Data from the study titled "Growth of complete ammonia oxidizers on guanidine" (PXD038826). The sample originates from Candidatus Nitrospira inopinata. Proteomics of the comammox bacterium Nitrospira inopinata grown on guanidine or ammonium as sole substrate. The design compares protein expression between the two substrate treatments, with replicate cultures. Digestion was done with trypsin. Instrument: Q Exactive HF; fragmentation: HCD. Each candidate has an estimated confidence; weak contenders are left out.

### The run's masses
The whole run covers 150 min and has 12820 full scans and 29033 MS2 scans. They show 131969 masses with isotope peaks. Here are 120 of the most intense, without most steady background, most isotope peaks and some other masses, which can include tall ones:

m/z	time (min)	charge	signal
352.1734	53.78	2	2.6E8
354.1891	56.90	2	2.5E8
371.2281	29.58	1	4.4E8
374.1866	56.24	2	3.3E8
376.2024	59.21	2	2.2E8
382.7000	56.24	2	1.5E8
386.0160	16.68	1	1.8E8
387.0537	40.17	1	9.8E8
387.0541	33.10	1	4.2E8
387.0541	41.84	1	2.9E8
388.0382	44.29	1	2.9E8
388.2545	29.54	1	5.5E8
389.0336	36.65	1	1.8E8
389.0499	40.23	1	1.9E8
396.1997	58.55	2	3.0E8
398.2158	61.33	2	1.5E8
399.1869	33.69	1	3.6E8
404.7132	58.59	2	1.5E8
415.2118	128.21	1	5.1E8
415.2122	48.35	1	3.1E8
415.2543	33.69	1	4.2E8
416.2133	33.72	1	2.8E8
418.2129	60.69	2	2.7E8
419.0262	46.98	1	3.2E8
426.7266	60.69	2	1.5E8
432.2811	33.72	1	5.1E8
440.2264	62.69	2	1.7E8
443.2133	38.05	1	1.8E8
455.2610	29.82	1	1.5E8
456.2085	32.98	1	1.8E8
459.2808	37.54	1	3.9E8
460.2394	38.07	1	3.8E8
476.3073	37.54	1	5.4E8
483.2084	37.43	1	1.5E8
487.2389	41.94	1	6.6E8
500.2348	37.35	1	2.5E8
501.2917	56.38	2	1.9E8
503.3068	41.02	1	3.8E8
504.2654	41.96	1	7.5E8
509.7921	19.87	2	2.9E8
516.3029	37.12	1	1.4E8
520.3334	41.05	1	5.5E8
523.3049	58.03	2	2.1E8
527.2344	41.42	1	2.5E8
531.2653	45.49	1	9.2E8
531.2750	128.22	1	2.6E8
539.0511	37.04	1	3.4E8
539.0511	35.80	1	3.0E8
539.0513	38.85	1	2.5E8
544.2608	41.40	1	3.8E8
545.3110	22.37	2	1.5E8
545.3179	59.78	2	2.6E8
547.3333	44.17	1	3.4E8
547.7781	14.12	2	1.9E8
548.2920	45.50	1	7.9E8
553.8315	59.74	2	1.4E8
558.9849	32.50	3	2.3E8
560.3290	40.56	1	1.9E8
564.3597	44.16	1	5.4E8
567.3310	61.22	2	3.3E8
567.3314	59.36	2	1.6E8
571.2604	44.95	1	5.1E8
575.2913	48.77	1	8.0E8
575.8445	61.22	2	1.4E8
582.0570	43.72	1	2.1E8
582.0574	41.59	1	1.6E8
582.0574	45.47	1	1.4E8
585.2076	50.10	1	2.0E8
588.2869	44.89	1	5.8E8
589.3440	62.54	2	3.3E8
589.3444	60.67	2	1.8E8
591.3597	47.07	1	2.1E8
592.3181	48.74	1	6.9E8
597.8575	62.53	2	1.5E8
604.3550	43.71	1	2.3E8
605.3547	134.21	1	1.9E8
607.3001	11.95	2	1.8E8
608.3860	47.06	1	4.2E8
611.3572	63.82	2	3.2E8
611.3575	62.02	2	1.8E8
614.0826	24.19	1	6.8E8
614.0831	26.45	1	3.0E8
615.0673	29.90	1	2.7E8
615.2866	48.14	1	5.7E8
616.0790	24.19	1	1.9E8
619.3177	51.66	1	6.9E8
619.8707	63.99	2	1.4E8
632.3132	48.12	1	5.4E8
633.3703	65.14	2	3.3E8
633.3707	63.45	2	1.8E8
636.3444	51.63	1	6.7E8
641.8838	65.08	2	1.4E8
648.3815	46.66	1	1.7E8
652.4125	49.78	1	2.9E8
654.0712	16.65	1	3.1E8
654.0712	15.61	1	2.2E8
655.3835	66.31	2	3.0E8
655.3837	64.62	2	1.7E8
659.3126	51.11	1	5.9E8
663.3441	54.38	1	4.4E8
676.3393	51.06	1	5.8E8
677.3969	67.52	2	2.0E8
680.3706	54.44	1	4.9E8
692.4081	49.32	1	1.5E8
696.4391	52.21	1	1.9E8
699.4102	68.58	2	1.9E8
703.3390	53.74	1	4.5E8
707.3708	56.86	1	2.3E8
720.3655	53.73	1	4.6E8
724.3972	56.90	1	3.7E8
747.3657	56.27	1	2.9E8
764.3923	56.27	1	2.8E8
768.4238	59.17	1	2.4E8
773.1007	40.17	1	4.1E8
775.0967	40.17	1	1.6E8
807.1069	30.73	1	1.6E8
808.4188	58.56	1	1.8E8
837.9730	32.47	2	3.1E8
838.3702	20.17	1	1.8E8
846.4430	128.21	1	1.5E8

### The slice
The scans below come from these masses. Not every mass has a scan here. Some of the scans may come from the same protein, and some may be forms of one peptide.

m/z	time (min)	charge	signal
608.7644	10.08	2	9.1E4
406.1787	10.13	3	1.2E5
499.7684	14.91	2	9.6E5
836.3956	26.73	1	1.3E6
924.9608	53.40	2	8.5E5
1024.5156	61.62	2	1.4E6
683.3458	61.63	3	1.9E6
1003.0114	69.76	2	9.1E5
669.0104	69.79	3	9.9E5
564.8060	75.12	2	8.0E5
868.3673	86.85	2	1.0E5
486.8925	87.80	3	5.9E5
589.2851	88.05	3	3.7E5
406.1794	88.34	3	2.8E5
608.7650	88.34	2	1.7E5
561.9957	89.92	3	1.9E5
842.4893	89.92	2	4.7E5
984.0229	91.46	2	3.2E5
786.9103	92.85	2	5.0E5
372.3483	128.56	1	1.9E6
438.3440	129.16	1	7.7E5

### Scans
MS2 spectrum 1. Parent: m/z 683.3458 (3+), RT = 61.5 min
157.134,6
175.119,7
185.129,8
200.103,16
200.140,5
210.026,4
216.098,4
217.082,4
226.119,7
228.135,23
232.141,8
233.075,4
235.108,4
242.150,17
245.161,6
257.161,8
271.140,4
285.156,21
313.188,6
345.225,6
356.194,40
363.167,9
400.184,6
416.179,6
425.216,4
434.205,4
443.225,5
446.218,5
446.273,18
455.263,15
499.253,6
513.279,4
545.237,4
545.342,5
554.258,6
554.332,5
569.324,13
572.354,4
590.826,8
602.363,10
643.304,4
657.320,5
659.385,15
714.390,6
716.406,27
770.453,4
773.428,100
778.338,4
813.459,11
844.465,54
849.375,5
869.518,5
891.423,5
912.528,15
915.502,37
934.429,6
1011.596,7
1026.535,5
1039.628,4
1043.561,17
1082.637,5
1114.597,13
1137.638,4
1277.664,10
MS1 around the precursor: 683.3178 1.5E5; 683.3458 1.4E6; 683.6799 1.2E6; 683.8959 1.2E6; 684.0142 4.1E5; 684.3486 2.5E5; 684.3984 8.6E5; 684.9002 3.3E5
Proposed peptide: (carb)-ALQSEAQYAQAAGGGGVTLGR
P(correct): 85%
Runners-up: something unlisted (prob. 15%)
Interpreted peaks:
mz,ion
175.119,y1
200.103,internal-AQ
200.140,a2
216.098,internal-QS
217.082,internal-SE
228.135,b2
232.141,y2
235.108,internal-YA
242.150,internal-LQ
271.140,internal-AQA
345.225,y3
356.194,b3
363.167,internal-AQY
416.179,internal-QSEA
425.216,b4-H2O
434.205,internal-AQYA
443.225,b4
446.273,y4
513.279,y12-H2O++
545.342,y5
554.258,b5-H2O
602.363,y6
643.304,b6
659.385,y7
716.406,y8
773.428,y9
844.465,y10
915.502,y11
934.429,b8
1026.535,y12-NH3
1043.561,y12
1114.597,y13
1277.664,y14

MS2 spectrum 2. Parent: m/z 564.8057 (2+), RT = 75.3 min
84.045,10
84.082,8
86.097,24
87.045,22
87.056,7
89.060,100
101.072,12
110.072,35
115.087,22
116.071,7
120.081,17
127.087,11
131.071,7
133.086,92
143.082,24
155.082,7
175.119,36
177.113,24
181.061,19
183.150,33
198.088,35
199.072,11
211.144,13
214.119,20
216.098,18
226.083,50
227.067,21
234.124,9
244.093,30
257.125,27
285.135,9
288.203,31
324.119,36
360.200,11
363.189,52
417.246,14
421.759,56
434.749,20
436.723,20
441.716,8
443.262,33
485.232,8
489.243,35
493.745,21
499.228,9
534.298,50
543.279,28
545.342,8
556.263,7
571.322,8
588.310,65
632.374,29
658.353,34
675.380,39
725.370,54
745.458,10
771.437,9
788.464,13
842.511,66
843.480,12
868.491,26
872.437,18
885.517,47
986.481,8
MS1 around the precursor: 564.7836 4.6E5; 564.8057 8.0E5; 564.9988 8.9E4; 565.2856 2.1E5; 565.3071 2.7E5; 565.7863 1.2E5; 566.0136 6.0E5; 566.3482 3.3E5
Proposed peptide: QDPLSK(carb)ELR
P(correct): 85%
Runners-up: something unlisted (prob. 15%)
Interpreted peaks:
mz,ion
84.045,E-H2O immonium
86.097,L/I immonium
101.072,a1
175.119,y1
216.098,a2
226.083,b2-H2O
227.067,b2-NH3
244.093,b2
288.203,y2
324.119,b3-NH3
417.246,y3
434.749,y7-NH3++
443.262,y7++
571.322,y4-NH3
658.353,y5-NH3
675.380,y5
771.437,y6-NH3
788.464,y6
868.491,y7-NH3
885.517,y7

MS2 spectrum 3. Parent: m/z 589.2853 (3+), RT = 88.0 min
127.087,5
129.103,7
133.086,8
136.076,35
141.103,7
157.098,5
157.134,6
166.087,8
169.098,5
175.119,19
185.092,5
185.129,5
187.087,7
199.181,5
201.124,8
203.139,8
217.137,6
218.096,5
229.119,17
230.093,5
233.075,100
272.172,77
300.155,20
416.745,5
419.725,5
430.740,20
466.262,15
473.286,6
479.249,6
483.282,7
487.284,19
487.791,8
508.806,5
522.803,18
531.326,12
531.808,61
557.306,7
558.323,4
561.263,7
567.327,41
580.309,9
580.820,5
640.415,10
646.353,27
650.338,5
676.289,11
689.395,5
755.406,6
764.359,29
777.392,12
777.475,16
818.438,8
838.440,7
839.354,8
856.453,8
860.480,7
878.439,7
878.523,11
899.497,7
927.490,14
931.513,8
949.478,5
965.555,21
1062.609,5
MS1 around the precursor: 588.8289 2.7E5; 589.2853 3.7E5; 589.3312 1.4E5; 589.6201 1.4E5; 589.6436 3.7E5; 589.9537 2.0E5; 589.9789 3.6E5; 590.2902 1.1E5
Proposed peptide: ITRPETGTAYDSSDPR
P(correct): 90%
Runners-up: none close
Interpreted peaks:
mz,ion
136.076,Y immonium
175.119,y1
272.172,y2
419.725,b8-H2O++
561.263,y5
580.309,b5-NH3
676.289,y6
755.406,b7
838.440,b8-H2O
839.354,y7
856.453,b8
899.497,a9
927.490,b9

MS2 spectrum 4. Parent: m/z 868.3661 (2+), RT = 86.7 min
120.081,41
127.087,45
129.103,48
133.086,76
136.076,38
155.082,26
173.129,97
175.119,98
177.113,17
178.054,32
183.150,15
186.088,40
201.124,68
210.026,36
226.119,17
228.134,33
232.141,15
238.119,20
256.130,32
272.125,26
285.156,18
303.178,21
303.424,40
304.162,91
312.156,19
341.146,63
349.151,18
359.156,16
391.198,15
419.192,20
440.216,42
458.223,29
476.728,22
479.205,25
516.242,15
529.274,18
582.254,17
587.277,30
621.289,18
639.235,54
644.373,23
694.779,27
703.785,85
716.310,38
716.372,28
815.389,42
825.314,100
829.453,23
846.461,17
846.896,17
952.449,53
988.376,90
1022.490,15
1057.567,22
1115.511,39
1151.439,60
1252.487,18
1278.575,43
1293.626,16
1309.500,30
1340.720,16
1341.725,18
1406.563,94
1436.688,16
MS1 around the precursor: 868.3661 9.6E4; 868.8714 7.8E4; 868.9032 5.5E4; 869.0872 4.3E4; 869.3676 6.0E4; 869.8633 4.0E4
Proposed peptide: SLEPGTYYWC(cam)SC(cam)GR
P(correct): 99%
Runners-up: none close
Interpreted peaks:
mz,ion
136.076,Y immonium
173.129,a2
175.119,y1
201.124,b2
232.141,y2
238.119,internal-PGT-H2O
256.130,internal-PGT
312.156,b3-H2O
419.192,internal-PGTY
479.205,y4
582.254,internal-PGTYY
639.235,y5
694.779,y11-H2O++
703.785,y11++
825.314,y6
988.376,y7
1151.439,y8
1252.487,y9
1309.500,y10
1406.563,y11

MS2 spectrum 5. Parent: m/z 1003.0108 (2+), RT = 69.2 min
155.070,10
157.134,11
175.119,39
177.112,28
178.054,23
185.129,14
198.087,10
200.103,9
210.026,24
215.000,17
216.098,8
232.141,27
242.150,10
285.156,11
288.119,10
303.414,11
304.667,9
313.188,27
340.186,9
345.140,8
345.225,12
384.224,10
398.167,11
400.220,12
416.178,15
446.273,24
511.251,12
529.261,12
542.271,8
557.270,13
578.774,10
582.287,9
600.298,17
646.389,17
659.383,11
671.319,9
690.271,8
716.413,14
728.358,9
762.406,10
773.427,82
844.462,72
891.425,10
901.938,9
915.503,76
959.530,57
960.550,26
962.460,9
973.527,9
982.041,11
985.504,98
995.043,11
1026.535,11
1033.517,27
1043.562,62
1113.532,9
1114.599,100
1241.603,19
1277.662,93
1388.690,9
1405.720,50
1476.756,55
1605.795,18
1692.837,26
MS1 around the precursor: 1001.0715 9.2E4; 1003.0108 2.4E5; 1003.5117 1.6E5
Relative to scan 1, the neutral mass is about 43.01 Da lighter. Shared peaks include that scan's y7, y8, y9, y10, y11, y12, y13 and y14. Moved by the same mass: that scan's b2 to 185.129, b3 to 313.188, b4 to 400.220, b6 to 600.298, b8 to 891.425.
Proposed peptide: ALQSEAQYAQAAGGGGVTLGR
P(correct): 99%
Runners-up: none close
Interpreted peaks:
mz,ion
157.134,a2
175.119,y1
185.129,b2
198.087,internal-QS-H2O
200.103,internal-AQ
216.098,internal-QS
232.141,y2
242.150,internal-LQ
288.119,internal-SEA
313.188,b3
345.140,internal-QSE
345.225,y3
400.220,b4
416.178,internal-QSEA
446.273,y4
511.251,b5-H2O
529.261,b5
582.287,b6-H2O
600.298,b6
659.383,y7
716.413,y8
728.358,b7
773.427,y9
844.462,y10
891.425,b8
901.938,y19-H2O++
915.503,y11
962.460,b9
1026.535,y12-NH3
1043.562,y12
1114.599,y13
1277.662,y14
1388.690,y15-NH3
1405.720,y15
1476.756,y16
1605.795,y17
1692.837,y18

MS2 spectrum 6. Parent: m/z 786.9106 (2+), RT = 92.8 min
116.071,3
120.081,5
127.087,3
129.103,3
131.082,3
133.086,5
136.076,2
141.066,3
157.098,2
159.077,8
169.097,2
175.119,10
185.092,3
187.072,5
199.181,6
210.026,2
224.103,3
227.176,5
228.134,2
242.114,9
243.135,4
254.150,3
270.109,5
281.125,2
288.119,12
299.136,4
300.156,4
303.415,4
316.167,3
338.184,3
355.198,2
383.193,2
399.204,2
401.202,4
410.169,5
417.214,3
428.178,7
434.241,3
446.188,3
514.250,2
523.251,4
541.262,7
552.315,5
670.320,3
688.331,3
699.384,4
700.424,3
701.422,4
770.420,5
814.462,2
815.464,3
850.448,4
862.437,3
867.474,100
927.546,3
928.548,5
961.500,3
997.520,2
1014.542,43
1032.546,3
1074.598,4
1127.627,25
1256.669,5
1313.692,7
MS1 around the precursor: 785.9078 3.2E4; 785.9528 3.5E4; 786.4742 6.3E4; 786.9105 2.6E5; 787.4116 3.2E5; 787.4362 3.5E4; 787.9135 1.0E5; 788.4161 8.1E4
Proposed peptide: GTTGELFPAFTLYR
P(correct): 99%
Runners-up: none close
Interpreted peaks:
mz,ion
120.081,F immonium
131.082,a2
136.076,Y immonium
141.066,b2-H2O
159.077,b2
169.097,internal-PA
175.119,y1
187.072,internal-GE
242.114,b3-H2O
243.135,internal-EL
270.109,internal-TGE-H2O
288.119,internal-TGE
299.136,b4-H2O
300.156,internal-GEL
316.167,internal-FPA
338.184,y2
401.202,internal-TGEL
417.214,internal-PAFT
428.178,b5-H2O
434.241,y7++
446.188,b5
541.262,b6-H2O
552.315,y4
688.331,b7-H2O
699.384,y5
770.420,y6
850.448,y7-NH3
867.474,y7
997.520,y8-NH3
1014.542,y8
1127.627,y9
1256.669,y10
1313.692,y11

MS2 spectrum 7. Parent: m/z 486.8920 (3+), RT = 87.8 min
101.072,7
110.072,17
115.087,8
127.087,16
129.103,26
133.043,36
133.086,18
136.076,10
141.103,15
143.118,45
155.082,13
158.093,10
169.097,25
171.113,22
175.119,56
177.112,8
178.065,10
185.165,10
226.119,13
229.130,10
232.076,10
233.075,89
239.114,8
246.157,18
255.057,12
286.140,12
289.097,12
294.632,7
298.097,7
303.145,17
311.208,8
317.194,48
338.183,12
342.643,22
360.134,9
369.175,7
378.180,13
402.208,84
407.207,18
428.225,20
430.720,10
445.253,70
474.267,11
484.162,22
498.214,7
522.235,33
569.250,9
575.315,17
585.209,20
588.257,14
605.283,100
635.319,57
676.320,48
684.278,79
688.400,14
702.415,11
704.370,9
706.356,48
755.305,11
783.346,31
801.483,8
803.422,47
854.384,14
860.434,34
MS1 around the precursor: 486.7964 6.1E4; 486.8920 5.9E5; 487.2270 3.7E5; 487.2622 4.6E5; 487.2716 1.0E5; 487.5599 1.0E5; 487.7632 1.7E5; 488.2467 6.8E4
Proposed peptide: VTHC(cam)ADVAC(cam)QAAR
P(correct): 99%
Runners-up: none close
Interpreted peaks:
mz,ion
101.072,Q immonium
110.072,H immonium
133.043,C(cam) immonium
158.093,y1-NH3
175.119,y1
229.130,y2-NH3
246.157,y2
286.140,internal-ADV
294.632,y5-NH3++
303.145,y5++
317.194,y3
338.183,b3
342.643,b6++
360.134,internal-AC(cam)Q
428.225,y4-NH3
445.253,y4
484.162,internal-HC(cam)AD
498.214,b4
569.250,b5
588.257,y5-NH3
605.283,y5
676.320,y6
684.278,b6
783.346,b7
854.384,b8

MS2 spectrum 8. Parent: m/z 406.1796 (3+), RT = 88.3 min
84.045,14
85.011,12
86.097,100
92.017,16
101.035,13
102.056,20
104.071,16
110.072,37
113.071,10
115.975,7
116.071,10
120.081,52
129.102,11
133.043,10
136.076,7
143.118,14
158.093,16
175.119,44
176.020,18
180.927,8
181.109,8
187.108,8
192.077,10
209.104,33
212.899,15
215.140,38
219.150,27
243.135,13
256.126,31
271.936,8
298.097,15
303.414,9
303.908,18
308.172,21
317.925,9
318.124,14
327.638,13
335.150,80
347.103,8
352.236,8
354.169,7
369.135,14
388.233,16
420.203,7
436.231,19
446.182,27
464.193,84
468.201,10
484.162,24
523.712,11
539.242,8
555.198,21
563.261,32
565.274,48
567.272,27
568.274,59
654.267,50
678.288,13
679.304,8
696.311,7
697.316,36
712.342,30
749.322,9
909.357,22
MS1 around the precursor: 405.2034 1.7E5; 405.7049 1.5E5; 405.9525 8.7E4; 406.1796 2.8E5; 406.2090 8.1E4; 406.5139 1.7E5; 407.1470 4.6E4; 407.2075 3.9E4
Proposed peptide: VAHC(cam)ADVEC(cam)R
P(correct): 99%
Runners-up: none close
Interpreted peaks:
mz,ion
84.045,E-H2O immonium
102.056,E immonium
110.072,H immonium
133.043,C(cam) immonium
143.118,a2
158.093,y1-NH3
175.119,y1
308.172,b3
318.124,y2-NH3
327.638,b6++
335.150,y2
347.103,internal-C(cam)AD
369.135,internal-AHC(cam)
446.182,y3-H2O
464.193,y3
468.201,b4
484.162,internal-HC(cam)AD
523.712,y8++
539.242,b5
563.261,y4
654.267,b6
678.288,y5
749.322,y6
909.357,y7

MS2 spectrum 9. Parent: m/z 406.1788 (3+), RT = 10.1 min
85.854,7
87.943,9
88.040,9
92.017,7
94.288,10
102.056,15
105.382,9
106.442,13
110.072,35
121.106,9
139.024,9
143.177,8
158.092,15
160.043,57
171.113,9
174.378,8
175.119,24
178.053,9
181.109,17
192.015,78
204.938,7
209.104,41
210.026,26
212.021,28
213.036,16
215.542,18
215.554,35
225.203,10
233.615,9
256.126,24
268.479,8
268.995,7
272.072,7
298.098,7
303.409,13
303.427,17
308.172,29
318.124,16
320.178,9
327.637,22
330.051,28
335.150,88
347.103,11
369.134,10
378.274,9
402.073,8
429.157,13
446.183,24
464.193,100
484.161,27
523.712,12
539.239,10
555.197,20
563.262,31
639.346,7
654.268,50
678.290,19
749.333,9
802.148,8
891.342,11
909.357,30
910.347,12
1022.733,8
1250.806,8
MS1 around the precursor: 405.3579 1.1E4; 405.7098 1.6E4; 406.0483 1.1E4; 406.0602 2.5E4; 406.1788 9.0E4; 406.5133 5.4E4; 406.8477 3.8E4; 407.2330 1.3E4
The same precursor as scan 8, but 78 min earlier. Shared peaks include that scan's y1, y2, y3, y4, y5, y6, y7 and y8++.
Proposed peptide: VAHC(cam)ADVEC(cam)R
P(correct): 99%
Runners-up: none close
Interpreted peaks:
mz,ion
88.040,D immonium
102.056,E immonium
110.072,H immonium
158.092,y1-NH3
171.113,b2
175.119,y1
181.109,internal-AH-CO
209.104,internal-AH
298.098,internal-HC(cam)
308.172,b3
318.124,y2-NH3
327.637,b6++
335.150,y2
347.103,internal-C(cam)AD
369.134,internal-AHC(cam)
446.183,y3-H2O
464.193,y3
484.161,internal-HC(cam)AD
523.712,y8++
539.239,b5
563.262,y4
654.268,b6
678.290,y5
749.333,y6
891.342,y7-H2O
909.357,y7

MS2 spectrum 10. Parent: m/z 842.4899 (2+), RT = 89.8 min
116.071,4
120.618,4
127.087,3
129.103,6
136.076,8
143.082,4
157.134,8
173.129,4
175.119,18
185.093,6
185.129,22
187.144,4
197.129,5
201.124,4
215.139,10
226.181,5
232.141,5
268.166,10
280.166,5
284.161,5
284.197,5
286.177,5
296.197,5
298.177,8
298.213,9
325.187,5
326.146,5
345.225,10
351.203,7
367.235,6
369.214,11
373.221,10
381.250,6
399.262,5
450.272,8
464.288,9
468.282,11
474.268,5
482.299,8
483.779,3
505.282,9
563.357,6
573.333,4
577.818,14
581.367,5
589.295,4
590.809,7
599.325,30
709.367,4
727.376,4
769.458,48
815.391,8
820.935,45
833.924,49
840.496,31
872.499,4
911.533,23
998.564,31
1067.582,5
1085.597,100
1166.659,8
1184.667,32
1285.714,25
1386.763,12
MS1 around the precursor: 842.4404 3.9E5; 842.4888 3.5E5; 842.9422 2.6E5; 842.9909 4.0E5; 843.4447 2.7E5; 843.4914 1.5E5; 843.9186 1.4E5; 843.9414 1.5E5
Proposed peptide: LALTTVSSAAPVVELGR
P(correct): 99%
Runners-up: none close
Interpreted peaks:
mz,ion
143.082,internal-AA
157.134,a2
173.129,internal-TV-CO
175.119,y1
185.129,b2
187.144,internal-LT-CO
197.129,internal-PV
201.124,internal-TV
215.139,internal-LT
232.141,y2
268.166,internal-APV
286.177,internal-ALT
296.197,internal-PVV
298.213,b3
345.225,y3
367.235,internal-APVV
381.250,b4-H2O
399.262,b4
474.268,y4
482.299,b5-H2O
573.333,y5
581.367,b6-H2O
769.458,y7
840.496,y8
911.533,y9
998.564,y10
1067.582,y11-H2O
1085.597,y11
1166.659,y12-H2O
1184.667,y12
1285.714,y13
1386.763,y14

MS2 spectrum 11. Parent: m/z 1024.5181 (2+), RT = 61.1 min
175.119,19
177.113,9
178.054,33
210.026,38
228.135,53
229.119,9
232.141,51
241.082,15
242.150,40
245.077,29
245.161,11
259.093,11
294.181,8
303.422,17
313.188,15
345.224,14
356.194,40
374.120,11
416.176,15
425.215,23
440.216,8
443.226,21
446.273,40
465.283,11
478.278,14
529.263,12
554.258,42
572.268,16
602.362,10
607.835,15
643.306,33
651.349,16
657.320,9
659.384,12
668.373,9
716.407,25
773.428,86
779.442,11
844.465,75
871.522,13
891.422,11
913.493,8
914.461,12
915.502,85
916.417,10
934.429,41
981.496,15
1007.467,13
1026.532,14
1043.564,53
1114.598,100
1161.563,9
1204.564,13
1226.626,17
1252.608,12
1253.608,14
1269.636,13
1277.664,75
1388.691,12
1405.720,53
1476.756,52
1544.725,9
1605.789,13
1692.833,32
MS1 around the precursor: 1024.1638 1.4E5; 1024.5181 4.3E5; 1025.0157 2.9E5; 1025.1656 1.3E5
The same neutral mass as scan 1, in a different charge state and at about the same time. The peaks in common include scan 1's y7, y8, y9, y10, y11, y12, y13 and y14.
Proposed peptide: (carb)-ALQSEAQYAQAAGGGGVTLGR
P(correct): 75%
Runners-up: something unlisted (prob. 25%)
Interpreted peaks:
mz,ion
175.119,y1
228.135,b2
232.141,y2
242.150,internal-LQ
345.224,y3
356.194,b3
416.176,internal-QSEA
425.215,b4-H2O
443.226,b4
446.273,y4
554.258,b5-H2O
572.268,b5
602.362,y6
643.306,b6
659.384,y7
716.407,y8
773.428,y9
844.465,y10
915.502,y11
916.417,b8-H2O
934.429,b8
1026.532,y12-NH3
1043.564,y12
1114.598,y13
1204.564,b11
1277.664,y14
1388.691,y15-NH3
1405.720,y15
1476.756,y16
1605.789,y17
1692.833,y18

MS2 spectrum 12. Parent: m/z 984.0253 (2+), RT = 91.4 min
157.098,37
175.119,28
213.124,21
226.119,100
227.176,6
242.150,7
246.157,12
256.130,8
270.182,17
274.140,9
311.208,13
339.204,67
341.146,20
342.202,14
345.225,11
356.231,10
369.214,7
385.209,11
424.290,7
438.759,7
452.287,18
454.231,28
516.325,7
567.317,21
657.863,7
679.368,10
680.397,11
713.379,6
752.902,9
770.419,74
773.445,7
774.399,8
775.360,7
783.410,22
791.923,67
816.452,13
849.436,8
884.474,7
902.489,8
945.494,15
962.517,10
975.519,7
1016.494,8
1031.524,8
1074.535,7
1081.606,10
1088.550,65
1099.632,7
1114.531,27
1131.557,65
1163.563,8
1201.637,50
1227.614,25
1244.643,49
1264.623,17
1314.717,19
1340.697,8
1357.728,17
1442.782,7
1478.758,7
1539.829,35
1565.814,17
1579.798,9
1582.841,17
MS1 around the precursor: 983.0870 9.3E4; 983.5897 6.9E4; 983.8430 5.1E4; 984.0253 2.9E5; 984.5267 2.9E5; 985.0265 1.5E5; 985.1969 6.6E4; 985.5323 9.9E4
Proposed peptide: TATITTLTFLQAEEDVGR selected as M+1
P(correct): 80%
Runners-up: something unlisted (prob. 20%)
Interpreted peaks:
mz,ion
175.119,y1
256.130,b3-H2O
274.140,b3
369.214,b4-H2O
775.360,y7
1016.494,y9
1163.563,y10
1264.623,y11
1478.758,y13
1579.798,y14

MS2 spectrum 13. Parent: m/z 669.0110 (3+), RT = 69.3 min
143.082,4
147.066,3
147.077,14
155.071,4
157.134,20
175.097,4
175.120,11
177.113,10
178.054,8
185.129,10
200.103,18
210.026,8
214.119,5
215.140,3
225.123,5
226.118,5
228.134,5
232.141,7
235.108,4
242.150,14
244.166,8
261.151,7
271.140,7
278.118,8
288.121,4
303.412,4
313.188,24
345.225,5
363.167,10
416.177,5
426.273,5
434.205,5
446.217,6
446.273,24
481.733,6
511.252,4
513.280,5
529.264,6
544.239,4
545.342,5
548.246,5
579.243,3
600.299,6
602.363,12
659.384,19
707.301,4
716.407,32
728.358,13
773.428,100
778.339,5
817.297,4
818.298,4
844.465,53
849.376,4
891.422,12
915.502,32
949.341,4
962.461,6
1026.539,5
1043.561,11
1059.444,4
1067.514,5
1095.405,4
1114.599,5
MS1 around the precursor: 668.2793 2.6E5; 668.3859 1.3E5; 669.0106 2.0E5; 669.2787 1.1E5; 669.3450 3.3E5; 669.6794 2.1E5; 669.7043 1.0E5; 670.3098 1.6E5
Same neutral mass as scan 5, at another charge and at about the same time. The peaks in common include scan 5's y4, y7, y8, y9, y10, y11, y12 and y13.
Proposed peptide: ALQSEAQYAQAAGGGGVTLGR
P(correct): 99%
Runners-up: none close
Interpreted peaks:
mz,ion
143.082,internal-AA
157.134,a2
175.120,y1
185.129,b2
200.103,internal-AQ
214.119,internal-GGV
215.140,internal-TL
232.141,y2
235.108,internal-YA
242.150,internal-LQ
271.140,internal-AQA
288.121,internal-SEA
313.188,b3
345.225,y3
363.167,internal-AQY
416.177,internal-QSEA
434.205,internal-AQYA
446.273,y4
511.252,b5-H2O
513.280,y12-H2O++
529.264,b5
545.342,y5
600.299,b6
602.363,y6
659.384,y7
716.407,y8
728.358,b7
773.428,y9
844.465,y10
891.422,b8
915.502,y11
962.461,b9
1026.539,y12-NH3
1043.561,y12
1114.599,y13

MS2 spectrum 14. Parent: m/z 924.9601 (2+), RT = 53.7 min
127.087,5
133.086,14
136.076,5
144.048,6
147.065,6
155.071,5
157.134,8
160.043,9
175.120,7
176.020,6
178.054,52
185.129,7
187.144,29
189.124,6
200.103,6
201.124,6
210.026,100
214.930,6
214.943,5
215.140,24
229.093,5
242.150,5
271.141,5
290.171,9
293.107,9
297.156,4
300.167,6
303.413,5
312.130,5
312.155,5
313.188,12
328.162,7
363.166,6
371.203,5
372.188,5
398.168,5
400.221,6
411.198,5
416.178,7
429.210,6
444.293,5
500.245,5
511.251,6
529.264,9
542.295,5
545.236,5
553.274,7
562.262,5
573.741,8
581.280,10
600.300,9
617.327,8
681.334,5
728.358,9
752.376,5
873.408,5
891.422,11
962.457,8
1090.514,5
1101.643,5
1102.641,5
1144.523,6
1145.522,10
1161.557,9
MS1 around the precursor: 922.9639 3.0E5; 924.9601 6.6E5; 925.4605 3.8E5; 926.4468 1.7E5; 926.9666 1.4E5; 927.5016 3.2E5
Compared with scan 5, the neutral mass is about 156.10 Da lighter. The peaks in common include scan 5's b2, b3, b4, b5, b6, b7, b8 and b9. Moved by the same mass: that scan's y3 to 189.124 (y2 here), y4 to 290.171 (y3 here), y9 to 617.327 (y8 here).
Proposed peptide: ALQSEAQYAQAAGGGGVTLG
P(correct): 99%
Runners-up: none close
Interpreted peaks:
mz,ion
136.076,Y immonium
157.134,a2
185.129,b2
189.124,y2
200.103,internal-AAG
229.093,internal-GGGG
271.141,internal-AQA
290.171,y3
313.188,b3
328.162,internal-QAAG
363.166,internal-AQY
400.221,b4
416.178,internal-QSEA
511.251,b5-H2O
529.264,b5
542.295,y7-H2O
600.300,b6
617.327,y8
728.358,b7
873.408,b8-H2O
891.422,b8
962.457,b9
1090.514,b10
1144.523,b11-NH3
1161.557,b11

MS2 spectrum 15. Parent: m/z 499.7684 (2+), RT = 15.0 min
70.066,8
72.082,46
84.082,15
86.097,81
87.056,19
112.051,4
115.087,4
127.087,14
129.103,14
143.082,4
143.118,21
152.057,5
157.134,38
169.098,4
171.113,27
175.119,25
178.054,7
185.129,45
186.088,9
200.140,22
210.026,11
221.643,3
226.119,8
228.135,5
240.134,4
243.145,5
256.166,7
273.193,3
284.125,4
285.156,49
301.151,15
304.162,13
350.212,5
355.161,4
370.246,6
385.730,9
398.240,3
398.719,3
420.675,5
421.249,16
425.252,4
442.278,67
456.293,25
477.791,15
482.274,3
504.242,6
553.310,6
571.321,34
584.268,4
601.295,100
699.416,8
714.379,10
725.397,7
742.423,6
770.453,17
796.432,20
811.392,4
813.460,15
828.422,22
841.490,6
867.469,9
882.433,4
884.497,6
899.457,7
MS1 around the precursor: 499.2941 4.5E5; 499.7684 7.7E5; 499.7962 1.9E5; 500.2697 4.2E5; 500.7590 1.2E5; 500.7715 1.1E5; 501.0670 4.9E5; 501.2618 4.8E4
Proposed peptide: VANLPAEER
P(correct): 99%
Runners-up: none close
Interpreted peaks:
mz,ion
70.066,P immonium
72.082,V immonium
86.097,L/I immonium
87.056,N immonium
143.118,a2
169.098,internal-PA
171.113,b2
175.119,y1
186.088,internal-AN
200.140,internal-NL-CO
228.135,internal-NL
285.156,b3
301.151,y5++
304.162,y2
370.246,a4
398.240,b4
504.242,y4
584.268,y5-NH3
601.295,y5
714.379,y6
811.392,y7-NH3
828.422,y7
882.433,y8-NH3
899.457,y8

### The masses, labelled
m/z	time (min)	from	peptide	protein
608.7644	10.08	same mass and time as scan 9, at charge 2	VAHC(cam)ADVEC(cam)R	Uncharacterized protein (A0A0S4KUG9)
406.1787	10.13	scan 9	VAHC(cam)ADVEC(cam)R	Uncharacterized protein (A0A0S4KUG9)
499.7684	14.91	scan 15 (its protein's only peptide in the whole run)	VANLPAEER	DUF4340 domain-containing protein (A0A0S4KYD5) (rests on one peptide)
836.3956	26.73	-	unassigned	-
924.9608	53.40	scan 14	ALQSEAQYAQAAGGGGVTLG	Uncharacterized protein (A0A0S4KQ46)
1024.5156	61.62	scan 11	(carb)-ALQSEAQYAQAAGGGGVTLGR (uncertain)	Uncharacterized protein (A0A0S4KQ46), if the peptide is right
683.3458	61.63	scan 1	(carb)-ALQSEAQYAQAAGGGGVTLGR	Uncharacterized protein (A0A0S4KQ46)
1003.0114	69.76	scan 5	ALQSEAQYAQAAGGGGVTLGR	Uncharacterized protein (A0A0S4KQ46)
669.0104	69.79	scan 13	ALQSEAQYAQAAGGGGVTLGR	Uncharacterized protein (A0A0S4KQ46)
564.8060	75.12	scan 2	QDPLSK(carb)ELR	Uncharacterized protein (A0A0S4KQ46)
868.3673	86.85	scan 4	SLEPGTYYWC(cam)SC(cam)GR	Iron-binding zinc finger CDGSH type domain-containing protein (A0A0S4KPR7)
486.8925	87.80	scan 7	VTHC(cam)ADVAC(cam)QAAR	Uncharacterized protein (A0A0S4KUG9)
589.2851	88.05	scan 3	ITRPETGTAYDSSDPR	PKD/Chitinase domain-containing protein (A0A0S4KX01)
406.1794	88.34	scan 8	VAHC(cam)ADVEC(cam)R	Uncharacterized protein (A0A0S4KUG9)
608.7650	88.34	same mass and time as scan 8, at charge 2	VAHC(cam)ADVEC(cam)R	Uncharacterized protein (A0A0S4KUG9)
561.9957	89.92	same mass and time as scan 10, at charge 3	LALTTVSSAAPVVELGR	Uncharacterized protein (A0A0S4KQ46)
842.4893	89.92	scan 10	LALTTVSSAAPVVELGR	Uncharacterized protein (A0A0S4KQ46)
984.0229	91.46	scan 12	TATITTLTFLQAEEDVGR selected as M+1 (uncertain)	Uncharacterized protein (A0A0S4KUG9), if the peptide is right
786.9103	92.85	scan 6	GTTGELFPAFTLYR	VPLPA-CTERM sorting domain-containing protein (A0A0S4KLV6)
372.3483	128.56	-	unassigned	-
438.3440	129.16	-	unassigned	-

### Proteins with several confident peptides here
- Scans 1, 2, 5, 10, 13 and 14: 4 peptides of Uncharacterized protein (NITINOP_1581, A0A0S4KQ46, Candidatus Nitrospira). These scans cover residues 302-348 of its 452 residues. Scan 11 may belong here too.
- Scans 7, 8 and 9: 2 peptides of Uncharacterized protein (NITINOP_1004, A0A0S4KUG9, Candidatus Nitrospira). These scans cover residues 586-598 and 636-645 of its 750 residues. Scan 12 may belong here too.